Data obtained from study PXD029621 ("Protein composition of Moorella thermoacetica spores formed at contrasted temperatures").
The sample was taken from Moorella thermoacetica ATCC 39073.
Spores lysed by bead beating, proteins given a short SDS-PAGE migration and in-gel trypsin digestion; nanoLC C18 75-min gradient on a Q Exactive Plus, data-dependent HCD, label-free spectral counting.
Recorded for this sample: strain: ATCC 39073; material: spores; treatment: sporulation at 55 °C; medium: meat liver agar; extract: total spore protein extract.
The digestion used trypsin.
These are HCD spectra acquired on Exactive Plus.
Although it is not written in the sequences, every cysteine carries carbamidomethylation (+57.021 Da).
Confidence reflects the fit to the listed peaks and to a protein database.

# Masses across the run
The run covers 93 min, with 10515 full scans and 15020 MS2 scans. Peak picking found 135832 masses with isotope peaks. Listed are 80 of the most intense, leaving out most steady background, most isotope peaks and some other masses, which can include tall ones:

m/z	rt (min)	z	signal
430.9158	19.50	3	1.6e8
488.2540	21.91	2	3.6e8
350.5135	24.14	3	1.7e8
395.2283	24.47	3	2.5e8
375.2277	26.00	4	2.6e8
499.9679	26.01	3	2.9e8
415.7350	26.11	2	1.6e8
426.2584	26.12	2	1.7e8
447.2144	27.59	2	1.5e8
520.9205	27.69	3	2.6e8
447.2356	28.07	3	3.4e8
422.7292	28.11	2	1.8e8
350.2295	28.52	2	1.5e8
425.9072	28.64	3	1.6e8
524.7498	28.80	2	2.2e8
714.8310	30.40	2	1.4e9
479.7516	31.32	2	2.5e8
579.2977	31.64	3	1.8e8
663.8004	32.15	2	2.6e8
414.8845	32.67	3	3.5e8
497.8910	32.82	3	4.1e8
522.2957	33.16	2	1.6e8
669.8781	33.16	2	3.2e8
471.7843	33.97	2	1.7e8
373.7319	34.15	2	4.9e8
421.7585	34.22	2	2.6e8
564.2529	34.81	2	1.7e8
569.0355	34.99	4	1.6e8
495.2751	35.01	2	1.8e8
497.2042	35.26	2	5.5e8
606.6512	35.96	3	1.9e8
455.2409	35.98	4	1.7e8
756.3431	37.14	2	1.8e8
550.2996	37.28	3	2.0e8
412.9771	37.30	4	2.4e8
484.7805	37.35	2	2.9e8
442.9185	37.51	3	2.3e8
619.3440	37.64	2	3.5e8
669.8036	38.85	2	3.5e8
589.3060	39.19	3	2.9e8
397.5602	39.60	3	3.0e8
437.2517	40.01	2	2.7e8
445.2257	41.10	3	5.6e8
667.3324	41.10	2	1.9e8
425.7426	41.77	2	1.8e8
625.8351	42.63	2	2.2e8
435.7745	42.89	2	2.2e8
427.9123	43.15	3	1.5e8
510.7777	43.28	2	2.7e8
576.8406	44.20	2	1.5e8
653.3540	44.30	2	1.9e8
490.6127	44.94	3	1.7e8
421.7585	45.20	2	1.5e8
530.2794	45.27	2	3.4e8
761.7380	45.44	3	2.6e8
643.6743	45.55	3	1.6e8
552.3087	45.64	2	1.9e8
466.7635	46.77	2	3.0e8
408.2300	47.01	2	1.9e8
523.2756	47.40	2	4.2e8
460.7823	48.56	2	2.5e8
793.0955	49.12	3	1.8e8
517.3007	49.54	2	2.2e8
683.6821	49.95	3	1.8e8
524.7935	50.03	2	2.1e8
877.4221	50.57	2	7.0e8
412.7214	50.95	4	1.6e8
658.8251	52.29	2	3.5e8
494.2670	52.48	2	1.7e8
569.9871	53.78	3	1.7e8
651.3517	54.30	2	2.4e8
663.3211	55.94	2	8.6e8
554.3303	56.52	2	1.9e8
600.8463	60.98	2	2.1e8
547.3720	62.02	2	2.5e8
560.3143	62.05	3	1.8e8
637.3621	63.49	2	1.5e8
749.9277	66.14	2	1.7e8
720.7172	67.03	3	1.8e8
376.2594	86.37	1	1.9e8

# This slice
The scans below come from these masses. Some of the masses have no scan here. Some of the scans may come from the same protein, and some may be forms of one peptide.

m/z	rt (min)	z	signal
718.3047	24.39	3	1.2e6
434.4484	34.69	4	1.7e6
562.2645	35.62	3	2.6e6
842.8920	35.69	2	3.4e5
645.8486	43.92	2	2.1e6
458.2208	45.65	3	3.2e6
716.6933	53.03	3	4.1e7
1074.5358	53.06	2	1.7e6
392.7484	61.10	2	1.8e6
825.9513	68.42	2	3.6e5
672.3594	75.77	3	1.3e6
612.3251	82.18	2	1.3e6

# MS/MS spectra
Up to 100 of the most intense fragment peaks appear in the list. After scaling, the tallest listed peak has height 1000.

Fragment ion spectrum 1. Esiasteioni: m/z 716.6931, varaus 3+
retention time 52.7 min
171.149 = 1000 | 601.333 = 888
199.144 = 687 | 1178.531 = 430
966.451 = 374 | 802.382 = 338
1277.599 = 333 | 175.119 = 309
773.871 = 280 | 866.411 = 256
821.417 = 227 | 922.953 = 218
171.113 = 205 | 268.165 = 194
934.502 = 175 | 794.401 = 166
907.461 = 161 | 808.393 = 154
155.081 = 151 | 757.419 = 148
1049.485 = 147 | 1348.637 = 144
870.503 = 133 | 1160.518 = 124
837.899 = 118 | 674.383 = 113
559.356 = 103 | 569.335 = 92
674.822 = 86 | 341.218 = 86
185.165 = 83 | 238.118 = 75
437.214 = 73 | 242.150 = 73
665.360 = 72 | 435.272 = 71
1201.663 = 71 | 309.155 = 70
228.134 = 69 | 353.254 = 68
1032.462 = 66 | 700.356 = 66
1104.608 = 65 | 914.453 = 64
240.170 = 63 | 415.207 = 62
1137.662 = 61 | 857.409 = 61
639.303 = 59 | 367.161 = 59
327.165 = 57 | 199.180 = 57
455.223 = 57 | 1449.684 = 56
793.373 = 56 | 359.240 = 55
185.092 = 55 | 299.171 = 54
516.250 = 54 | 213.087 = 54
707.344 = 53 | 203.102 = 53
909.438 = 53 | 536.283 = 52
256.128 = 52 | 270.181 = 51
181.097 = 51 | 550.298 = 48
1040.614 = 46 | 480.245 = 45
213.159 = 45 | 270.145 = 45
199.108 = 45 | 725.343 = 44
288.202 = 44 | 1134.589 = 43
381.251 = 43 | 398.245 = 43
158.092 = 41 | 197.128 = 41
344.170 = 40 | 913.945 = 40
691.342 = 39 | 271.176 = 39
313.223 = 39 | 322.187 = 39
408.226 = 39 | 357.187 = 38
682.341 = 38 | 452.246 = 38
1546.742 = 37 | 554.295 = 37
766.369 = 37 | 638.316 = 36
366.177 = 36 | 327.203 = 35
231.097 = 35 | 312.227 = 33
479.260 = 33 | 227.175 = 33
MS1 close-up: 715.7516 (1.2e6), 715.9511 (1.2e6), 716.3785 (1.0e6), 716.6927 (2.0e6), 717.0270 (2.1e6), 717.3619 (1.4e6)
Annotation: nothing assigned
Candidate: no reliable match

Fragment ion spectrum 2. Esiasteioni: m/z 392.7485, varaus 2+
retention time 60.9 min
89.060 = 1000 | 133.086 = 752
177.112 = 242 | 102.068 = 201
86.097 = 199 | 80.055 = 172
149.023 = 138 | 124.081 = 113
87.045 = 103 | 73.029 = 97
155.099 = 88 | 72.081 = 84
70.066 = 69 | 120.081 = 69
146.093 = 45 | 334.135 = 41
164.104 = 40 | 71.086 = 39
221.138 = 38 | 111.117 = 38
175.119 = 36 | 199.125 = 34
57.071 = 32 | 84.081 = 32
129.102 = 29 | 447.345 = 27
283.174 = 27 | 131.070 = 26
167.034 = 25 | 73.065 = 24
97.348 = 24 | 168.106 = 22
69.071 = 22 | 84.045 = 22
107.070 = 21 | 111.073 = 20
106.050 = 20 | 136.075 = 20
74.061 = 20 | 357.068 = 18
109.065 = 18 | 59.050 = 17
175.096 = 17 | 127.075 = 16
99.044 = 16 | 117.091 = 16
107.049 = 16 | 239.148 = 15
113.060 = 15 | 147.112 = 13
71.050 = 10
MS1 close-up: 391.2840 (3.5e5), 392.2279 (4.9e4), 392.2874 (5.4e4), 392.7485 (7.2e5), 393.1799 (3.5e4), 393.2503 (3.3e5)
Annotation: nothing assigned
Candidate: no reliable match

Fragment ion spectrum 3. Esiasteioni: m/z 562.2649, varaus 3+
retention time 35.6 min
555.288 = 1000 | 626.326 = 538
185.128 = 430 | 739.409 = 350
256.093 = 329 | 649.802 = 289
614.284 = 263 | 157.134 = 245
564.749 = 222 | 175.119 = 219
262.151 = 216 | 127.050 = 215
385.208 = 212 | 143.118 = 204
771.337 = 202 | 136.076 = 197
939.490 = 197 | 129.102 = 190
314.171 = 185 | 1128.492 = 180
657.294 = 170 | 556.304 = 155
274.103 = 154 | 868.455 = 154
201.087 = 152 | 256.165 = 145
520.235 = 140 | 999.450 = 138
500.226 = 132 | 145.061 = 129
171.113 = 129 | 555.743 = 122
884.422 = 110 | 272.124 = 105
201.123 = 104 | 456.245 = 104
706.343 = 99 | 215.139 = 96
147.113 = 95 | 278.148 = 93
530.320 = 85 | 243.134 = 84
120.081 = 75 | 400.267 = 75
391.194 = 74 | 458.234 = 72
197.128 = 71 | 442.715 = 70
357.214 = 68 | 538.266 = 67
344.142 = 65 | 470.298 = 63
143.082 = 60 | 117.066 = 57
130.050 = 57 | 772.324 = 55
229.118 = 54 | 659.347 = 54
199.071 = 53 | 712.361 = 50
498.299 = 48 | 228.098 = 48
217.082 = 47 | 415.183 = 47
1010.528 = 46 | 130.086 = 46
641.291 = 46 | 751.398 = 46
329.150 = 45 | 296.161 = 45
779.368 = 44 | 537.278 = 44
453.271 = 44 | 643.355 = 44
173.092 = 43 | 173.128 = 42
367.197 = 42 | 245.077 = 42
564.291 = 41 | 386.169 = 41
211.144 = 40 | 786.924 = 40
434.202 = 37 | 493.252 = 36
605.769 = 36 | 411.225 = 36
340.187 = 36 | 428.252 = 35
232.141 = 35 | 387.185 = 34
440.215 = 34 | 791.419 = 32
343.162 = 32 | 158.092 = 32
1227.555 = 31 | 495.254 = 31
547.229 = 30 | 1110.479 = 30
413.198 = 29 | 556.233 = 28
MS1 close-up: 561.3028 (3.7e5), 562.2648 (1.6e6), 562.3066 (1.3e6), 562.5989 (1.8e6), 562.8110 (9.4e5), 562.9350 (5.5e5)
Annotation: 256.093 b3-H2O, 649.802 y11++, 614.284 y10++, 564.749 y9++, 175.119 y1, 262.151 y2, 127.050 b2-H2O, 771.337 y6, 314.171 internal-ELA, 1128.492 y9, 657.294 y5, 274.103 b3, 520.235 y4, 999.450 y8, 500.226 y8++, 145.061 b2, 555.743 y9-H2O++, 884.422 y7, 706.343 y12++, 391.194 y3, 442.715 y7++, 344.142 internal-VED, 117.066 a2, 415.183 internal-AVED, 641.291 y11-NH3++, 329.150 y5++, 296.161 internal-ELA-H2O, 386.169 y6++, 434.202 y7-NH3++, 605.769 y10-NH3++, 387.185 b4, 440.215 b5-H2O, 343.162 internal-DLN, 158.092 y1-NH3, 1227.555 y10, 1110.479 y9-H2O, 556.233 y9-NH3++
Candidate: GSELAVEDLNHEESR - 99%
From: Mycofactocin maturase MftC (Moth_1247, Q2RJ28)

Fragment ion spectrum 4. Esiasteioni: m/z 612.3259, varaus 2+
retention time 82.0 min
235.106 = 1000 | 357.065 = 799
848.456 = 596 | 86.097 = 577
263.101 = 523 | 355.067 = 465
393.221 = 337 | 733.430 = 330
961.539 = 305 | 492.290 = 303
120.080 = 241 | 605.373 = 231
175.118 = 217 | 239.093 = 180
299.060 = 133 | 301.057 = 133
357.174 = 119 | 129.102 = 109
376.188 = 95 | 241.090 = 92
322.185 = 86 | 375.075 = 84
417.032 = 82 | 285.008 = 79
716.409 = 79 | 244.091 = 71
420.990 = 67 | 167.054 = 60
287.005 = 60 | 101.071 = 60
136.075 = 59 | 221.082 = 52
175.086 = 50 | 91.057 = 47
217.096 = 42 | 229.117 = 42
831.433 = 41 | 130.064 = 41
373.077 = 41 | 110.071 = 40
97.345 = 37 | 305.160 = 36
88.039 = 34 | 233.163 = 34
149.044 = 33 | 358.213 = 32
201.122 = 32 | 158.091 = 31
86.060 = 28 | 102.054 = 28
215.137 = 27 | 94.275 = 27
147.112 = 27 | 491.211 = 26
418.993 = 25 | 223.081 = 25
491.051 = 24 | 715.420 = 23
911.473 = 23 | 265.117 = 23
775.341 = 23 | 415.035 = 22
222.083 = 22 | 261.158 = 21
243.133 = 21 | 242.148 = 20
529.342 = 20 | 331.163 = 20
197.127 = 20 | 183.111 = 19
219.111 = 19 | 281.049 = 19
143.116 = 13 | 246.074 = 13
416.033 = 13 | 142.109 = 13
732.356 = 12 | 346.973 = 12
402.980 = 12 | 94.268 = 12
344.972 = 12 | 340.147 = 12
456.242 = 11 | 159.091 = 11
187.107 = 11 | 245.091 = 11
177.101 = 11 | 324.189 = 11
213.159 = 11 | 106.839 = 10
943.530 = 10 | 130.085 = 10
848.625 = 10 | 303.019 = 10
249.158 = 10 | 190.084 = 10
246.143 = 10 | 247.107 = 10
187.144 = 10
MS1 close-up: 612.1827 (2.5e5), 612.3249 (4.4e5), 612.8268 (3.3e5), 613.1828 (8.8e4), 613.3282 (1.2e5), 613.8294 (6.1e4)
Annotation: 235.106 a2, 848.456 y7, 86.097 immonium L/I, 263.101 b2, 393.221 y3, 733.430 y6, 961.539 y8, 492.290 y4, 120.080 immonium F, 605.373 y5, 175.118 y1, 357.174 internal-LDQ, 376.188 b3, 322.185 y2, 716.409 y6-NH3, 244.091 internal-DQ, 101.071 immonium Q, 229.117 internal-LD, 305.160 y2-NH3, 88.039 a1, 233.163 internal-FL-CO, 201.122 internal-LD-CO, 158.091 y1-NH3, 491.211 b4, 261.158 internal-FL, 242.148 internal-QL, 219.111 internal-AF, 732.356 b6, 456.242 internal-DQLV, 245.091 b2-H2O, 213.159 internal-LV, 943.530 y8-H2O
Candidate: DFLDQLVAFR - 99%
From: Mycofactocin maturase MftC (Moth_1247, Q2RJ28)

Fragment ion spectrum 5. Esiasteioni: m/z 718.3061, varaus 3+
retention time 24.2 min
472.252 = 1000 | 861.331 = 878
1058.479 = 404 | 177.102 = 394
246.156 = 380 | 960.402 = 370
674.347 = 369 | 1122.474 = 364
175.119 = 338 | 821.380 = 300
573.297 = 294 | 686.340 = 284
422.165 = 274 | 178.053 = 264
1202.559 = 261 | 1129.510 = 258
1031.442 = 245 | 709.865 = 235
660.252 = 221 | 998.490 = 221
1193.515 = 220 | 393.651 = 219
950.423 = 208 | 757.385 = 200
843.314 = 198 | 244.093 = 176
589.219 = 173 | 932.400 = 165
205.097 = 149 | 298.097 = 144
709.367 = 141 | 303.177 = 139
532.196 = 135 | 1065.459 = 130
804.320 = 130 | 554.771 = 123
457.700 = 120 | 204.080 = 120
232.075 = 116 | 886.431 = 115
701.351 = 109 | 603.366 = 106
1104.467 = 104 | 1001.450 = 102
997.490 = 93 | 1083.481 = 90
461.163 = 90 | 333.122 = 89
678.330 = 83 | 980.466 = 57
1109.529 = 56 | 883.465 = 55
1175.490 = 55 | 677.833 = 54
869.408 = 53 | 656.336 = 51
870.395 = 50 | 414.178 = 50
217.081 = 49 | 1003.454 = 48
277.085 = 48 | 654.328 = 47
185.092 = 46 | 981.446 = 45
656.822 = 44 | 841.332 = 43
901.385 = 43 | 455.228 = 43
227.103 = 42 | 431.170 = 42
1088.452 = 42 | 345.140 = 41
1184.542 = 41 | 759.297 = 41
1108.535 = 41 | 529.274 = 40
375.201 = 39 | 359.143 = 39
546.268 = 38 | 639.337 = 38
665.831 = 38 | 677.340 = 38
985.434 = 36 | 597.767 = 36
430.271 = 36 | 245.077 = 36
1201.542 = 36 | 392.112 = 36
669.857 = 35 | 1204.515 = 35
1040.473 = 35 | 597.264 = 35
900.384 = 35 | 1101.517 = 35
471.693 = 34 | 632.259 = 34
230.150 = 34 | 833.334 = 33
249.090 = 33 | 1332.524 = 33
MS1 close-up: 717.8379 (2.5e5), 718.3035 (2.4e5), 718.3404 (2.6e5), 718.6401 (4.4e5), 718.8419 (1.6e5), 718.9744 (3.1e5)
Annotation: 472.252 y4, 861.331 b9, 1058.479 y10-CH4SO, 246.156 y2, 960.402 b10, 674.347 y6, 1122.474 y10, 175.119 y1, 821.380 y7, 573.297 y5, 422.165 b9-H2O++, 1129.510 y11-CH4SO, 1031.442 b11, 660.252 b6, 1193.515 y11, 393.651 b8-H2O++, 950.423 y8, 757.385 y7-CH4SO, 843.314 b9-H2O, 244.093 internal-AGD, 589.219 b5, 932.400 y8-H2O, 298.097 b2, 532.196 b4, 1065.459 y9, 804.320 b8, 886.431 y8-CH4SO, 1104.467 y10-H2O, 1001.450 y9-CH4SO, 461.163 b3, 1175.490 y11-H2O, 656.336 y6-H2O, 217.081 internal-DE-CO, 277.085 internal-EM(ox), 841.332 b17++, 455.228 y4-NH3, 227.103 internal-PE, 431.170 b9++, 1088.452 b12, 375.201 y3, 359.143 b7++, 597.767 y11++ isotope, 245.077 internal-DE, 392.112 internal-DEM(ox), 597.264 y11++, 471.693 b10-H2O++, 632.259 a6, 833.334 a9, 249.090 internal-M(ox)T, 1332.524 b14
Candidate: HCYAGAGSGVAGDEM(ox)TTPEAR - 99%
From: Mycofactocin maturase MftC (Moth_1247, Q2RJ28)

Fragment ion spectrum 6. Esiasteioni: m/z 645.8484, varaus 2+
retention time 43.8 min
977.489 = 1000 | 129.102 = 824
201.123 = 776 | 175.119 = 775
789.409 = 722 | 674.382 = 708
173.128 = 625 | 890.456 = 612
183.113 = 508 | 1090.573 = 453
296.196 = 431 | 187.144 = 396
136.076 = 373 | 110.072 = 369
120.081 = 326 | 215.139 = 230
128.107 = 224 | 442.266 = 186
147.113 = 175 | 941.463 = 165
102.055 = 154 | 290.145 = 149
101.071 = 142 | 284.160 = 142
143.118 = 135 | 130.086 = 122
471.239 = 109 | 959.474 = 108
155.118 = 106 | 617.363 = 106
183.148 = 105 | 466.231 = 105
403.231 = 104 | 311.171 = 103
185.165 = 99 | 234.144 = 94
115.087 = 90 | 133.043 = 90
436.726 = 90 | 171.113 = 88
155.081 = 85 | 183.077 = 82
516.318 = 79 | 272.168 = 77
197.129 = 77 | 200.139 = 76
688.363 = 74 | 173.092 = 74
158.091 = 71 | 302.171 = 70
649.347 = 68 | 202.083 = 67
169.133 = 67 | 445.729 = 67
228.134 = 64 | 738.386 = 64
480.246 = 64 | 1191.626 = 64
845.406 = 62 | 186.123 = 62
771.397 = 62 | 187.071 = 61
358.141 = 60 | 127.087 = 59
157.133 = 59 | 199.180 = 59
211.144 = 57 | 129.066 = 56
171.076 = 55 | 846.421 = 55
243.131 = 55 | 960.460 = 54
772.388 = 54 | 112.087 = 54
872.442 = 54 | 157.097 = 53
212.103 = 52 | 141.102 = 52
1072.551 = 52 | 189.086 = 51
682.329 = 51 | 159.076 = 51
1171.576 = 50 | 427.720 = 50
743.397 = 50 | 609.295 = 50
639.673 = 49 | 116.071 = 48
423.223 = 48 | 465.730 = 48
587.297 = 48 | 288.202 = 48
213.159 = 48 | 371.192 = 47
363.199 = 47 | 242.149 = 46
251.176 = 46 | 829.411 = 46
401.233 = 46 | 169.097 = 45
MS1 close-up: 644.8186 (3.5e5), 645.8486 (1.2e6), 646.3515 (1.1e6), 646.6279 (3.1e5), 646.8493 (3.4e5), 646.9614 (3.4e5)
Annotation: 977.489 y9, 201.123 b2, 175.119 y1, 789.409 y7, 674.382 y6, 173.128 a2, 890.456 y8, 183.113 b2-H2O, 1090.573 y10, 296.196 b3-H2O, 187.144 internal-TL-CO, 215.139 internal-TL, 290.145 y2, 284.160 internal-TLS-H2O, 959.474 y9-H2O, 617.363 y5, 403.231 y3, 436.726 y8-H2O++, 516.318 y4, 197.129 internal-TL-H2O, 158.091 y1-NH3, 302.171 internal-TLS, 445.729 y8++, 480.246 y9-H2O++, 1191.626 y11, 771.397 y7-H2O, 171.076 internal-ST-H2O, 960.460 y9-NH3, 772.388 y7-NH3, 112.087 immonium R-NH3, 872.442 y8-H2O, 1072.551 y10-H2O, 189.086 internal-ST, 159.076 internal-GT
Candidate: VTLSTN(deam)GTLIDR - 99%
From: Mycofactocin maturase MftC (Moth_1247, Q2RJ28)

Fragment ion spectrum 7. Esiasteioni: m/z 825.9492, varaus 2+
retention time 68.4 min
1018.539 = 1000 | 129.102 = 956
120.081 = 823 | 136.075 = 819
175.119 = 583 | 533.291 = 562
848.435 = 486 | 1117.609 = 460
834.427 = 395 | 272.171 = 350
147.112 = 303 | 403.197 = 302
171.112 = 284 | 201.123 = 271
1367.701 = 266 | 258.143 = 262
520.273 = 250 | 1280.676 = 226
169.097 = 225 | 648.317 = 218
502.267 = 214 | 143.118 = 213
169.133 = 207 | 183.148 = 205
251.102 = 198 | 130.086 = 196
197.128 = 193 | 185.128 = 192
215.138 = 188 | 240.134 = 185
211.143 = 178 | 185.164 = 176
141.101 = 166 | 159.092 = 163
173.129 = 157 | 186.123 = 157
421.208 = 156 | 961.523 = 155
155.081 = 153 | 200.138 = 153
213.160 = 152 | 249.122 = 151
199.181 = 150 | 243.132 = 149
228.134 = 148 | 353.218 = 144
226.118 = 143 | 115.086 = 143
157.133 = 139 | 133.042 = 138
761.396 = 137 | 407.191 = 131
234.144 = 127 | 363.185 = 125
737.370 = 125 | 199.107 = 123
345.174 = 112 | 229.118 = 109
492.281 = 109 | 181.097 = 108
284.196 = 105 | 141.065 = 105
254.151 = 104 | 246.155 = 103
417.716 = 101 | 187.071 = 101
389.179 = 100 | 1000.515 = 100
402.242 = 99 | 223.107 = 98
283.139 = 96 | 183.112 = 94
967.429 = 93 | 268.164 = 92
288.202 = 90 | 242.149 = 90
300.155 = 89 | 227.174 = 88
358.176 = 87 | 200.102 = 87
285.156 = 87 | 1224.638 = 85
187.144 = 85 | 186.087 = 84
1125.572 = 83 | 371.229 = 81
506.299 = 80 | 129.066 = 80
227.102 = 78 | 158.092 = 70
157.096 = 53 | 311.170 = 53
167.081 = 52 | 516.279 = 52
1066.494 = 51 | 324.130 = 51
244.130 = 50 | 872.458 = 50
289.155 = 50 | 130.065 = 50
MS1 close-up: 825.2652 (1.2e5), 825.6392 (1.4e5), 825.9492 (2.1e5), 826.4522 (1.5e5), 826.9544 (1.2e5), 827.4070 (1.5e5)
Annotation: 1018.539 y10, 129.102 y1-H2O, 136.075 immonium Y, 533.291 y5, 848.435 y8, 1117.609 y11, 147.112 y1, 171.112 b2, 1367.701 y13, 258.143 internal-GIS, 1280.676 y12, 648.317 y6, 143.118 a2, 130.086 y1-NH3, 240.134 internal-GIS-H2O, 421.208 internal-GISY, 961.523 y9, 353.218 b4-H2O, 761.396 y7, 407.191 internal-SYVG, 234.144 y2, 363.185 y3, 345.174 y3-H2O, 284.196 b3, 300.155 internal-GIE, 371.229 b4, 516.279 b5-H2O
Candidate: IGISYVGISLDGIESK - 99%
From: Mycofactocin maturase MftC (Moth_1247, Q2RJ28)

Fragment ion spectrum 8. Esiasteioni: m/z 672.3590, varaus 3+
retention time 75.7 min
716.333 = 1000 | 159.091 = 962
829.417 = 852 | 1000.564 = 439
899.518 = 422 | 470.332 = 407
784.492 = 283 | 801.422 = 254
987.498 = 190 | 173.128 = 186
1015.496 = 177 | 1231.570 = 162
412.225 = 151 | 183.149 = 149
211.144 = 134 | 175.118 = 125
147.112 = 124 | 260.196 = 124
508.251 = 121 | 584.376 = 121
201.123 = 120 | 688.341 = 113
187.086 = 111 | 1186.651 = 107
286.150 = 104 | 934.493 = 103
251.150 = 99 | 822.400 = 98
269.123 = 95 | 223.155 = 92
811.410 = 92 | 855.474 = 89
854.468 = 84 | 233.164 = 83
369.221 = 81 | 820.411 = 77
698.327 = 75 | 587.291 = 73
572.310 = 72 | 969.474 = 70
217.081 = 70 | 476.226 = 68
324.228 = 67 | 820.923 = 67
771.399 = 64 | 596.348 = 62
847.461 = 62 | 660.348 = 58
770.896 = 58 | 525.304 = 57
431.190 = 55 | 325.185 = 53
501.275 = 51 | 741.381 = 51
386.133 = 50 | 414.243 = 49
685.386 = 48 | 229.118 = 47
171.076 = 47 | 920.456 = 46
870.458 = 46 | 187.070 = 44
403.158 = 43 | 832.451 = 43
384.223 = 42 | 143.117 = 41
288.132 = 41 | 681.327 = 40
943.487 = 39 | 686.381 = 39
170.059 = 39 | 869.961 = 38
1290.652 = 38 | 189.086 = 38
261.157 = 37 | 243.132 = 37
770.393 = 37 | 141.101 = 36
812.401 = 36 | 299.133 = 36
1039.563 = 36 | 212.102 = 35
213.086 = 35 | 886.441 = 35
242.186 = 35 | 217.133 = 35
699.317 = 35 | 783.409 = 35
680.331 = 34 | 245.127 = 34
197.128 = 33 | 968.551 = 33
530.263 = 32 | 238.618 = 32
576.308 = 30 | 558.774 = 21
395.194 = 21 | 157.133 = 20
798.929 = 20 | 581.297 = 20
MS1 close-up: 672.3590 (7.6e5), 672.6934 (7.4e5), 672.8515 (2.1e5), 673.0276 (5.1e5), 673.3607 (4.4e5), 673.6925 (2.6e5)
Annotation: 716.333 b6, 159.091 immonium W, 829.417 b7, 1000.564 y9, 899.518 y8, 470.332 y4, 784.492 y7, 801.422 a7, 987.498 a8, 173.128 internal-LS-CO, 1015.496 b8, 1231.570 b10, 183.149 internal-PL-CO, 211.144 internal-PL, 147.112 y1, 260.196 y2, 508.251 b8++, 584.376 y5, 201.123 internal-LS, 688.341 a6, 1186.651 y10, 286.150 b2, 269.123 b2-NH3, 811.410 b7-H2O, 698.327 b6-H2O, 587.291 b5, 217.081 internal-TD, 324.228 internal-PLL, 431.190 internal-PFGE, 325.185 internal-NPL, 229.118 internal-DL, 187.070 internal-GE, 403.158 internal-WTD, 288.132 internal-WT, 189.086 internal-TD-CO, 243.132 internal-EI, 299.133 internal-SNP, 212.102 internal-NP, 242.186 y2-H2O, 217.133 internal-PF-CO, 245.127 internal-PF, 530.263 internal-EIWT, 558.774 b9++
Candidate: ERPFGEIWTDLSNPLLK - 99%
From: Mycofactocin maturase MftC (Moth_1247, Q2RJ28)

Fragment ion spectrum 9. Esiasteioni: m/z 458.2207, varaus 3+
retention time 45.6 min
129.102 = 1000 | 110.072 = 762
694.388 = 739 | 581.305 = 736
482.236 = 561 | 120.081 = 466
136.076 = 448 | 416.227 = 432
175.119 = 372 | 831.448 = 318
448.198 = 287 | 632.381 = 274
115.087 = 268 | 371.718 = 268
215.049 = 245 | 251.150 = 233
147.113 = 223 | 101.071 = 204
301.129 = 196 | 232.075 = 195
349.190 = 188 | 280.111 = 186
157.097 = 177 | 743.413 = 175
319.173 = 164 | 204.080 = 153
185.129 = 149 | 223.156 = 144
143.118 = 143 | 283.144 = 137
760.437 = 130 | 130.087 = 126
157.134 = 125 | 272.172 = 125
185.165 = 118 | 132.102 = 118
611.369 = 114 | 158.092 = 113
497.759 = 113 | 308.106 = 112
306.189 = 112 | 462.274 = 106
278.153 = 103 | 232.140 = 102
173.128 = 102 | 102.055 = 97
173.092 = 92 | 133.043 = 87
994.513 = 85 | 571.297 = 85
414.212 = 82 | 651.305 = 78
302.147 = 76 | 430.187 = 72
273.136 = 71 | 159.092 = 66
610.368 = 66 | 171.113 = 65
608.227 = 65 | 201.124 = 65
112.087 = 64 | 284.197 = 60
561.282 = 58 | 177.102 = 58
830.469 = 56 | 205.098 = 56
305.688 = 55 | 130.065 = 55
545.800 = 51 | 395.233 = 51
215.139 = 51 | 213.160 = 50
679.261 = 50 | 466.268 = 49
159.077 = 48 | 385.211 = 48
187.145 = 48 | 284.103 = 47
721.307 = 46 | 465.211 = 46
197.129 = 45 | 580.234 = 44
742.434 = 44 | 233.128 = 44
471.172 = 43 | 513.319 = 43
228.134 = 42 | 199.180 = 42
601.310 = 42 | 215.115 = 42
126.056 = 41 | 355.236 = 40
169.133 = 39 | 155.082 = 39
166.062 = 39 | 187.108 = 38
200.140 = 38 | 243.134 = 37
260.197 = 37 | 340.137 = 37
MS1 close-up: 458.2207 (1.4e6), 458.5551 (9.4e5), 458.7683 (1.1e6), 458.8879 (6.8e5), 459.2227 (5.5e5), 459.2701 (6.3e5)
Annotation: 110.072 immonium H, 694.388 y6, 581.305 y5, 482.236 y4, 120.081 immonium F, 136.076 immonium Y, 416.227 y7++, 175.119 y1, 831.448 y7, 448.198 internal-FYH, 251.150 internal-HL, 301.129 internal-YH, 232.075 b2, 280.111 internal-CF-CO, 319.173 y3, 204.080 a2, 223.156 internal-HL-CO, 185.165 internal-LV-CO, 158.092 y1-NH3, 497.759 y8++, 308.106 internal-CF, 232.140 y2, 133.043 immonium C(cam), 994.513 y8, 571.297 y9++, 414.212 internal-YHL, 651.305 y10++, 302.147 y3-NH3, 273.136 internal-YH-CO, 608.227 internal-CFYH, 112.087 immonium R-NH3, 561.282 internal-FYHL, 213.160 internal-LV, 679.261 b5, 465.211 y4-NH3, 471.172 internal-CFY, 215.115 y2-NH3, 340.137 b5++
Candidate: ACFYHLVYSGR - 99%
From: Mycofactocin maturase MftC (Moth_1247, Q2RJ28)
Likely also present: GVQGILAMK, charge 2, m/z 458.77; its peaks: 147.113 y1, 157.097 b2, 278.153 y2, 349.190 y3, 462.274 y4, 632.381 y6, 760.437 y7

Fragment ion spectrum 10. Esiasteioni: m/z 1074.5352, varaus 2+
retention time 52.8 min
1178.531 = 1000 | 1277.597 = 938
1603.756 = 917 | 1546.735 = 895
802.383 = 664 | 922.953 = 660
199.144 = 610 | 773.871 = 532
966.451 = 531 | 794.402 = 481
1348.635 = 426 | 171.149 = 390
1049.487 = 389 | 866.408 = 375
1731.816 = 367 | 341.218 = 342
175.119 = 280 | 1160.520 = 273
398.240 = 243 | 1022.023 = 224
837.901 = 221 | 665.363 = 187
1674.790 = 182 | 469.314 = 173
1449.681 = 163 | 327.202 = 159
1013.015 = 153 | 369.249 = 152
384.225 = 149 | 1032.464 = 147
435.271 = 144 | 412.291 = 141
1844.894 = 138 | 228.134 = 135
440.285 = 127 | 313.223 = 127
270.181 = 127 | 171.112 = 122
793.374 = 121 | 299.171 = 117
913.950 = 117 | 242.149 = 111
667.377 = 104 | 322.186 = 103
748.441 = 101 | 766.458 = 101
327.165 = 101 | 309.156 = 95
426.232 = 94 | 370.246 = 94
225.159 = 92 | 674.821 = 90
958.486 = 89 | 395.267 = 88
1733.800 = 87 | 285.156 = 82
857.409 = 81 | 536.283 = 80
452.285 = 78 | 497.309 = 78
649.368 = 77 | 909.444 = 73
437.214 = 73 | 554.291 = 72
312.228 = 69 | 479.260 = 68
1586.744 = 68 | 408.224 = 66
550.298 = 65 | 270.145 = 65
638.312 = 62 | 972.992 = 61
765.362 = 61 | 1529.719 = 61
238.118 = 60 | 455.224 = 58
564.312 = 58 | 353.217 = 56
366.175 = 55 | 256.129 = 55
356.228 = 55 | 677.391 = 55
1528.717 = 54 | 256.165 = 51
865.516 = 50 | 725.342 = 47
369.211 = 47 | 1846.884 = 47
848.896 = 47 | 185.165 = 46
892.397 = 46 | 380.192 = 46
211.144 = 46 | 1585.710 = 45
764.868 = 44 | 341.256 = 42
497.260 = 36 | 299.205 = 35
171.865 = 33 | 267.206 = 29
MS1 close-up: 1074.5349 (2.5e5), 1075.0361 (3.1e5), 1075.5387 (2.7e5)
Annotation: nothing assigned
Candidate: no reliable match

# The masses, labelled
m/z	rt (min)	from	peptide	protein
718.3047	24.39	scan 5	HCYAGAGSGVAGDEM(ox)TTPEAR	Mycofactocin maturase MftC (Q2RJ28)
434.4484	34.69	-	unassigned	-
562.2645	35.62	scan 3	GSELAVEDLNHEESR	Mycofactocin maturase MftC (Q2RJ28)
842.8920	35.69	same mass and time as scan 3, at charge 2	GSELAVEDLNHEESR	Mycofactocin maturase MftC (Q2RJ28)
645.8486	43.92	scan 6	VTLSTN(deam)GTLIDR	Mycofactocin maturase MftC (Q2RJ28)
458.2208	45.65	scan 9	ACFYHLVYSGR	Mycofactocin maturase MftC (Q2RJ28)
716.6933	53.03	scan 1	unassigned	-
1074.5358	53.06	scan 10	unassigned	-
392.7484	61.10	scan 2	unassigned	-
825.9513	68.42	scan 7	IGISYVGISLDGIESK	Mycofactocin maturase MftC (Q2RJ28)
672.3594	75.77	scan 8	ERPFGEIWTDLSNPLLK	Mycofactocin maturase MftC (Q2RJ28)
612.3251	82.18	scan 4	DFLDQLVAFR	Mycofactocin maturase MftC (Q2RJ28)

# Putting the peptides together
- Scans 3, 4, 5, 6, 7, 8 and 9: 7 peptides of Mycofactocin maturase MftC (Moth_1247, Q2RJ28). These scans cover residues 16-46, 77-88, 97-112, 169-194 and 284-300 of its 355 residues.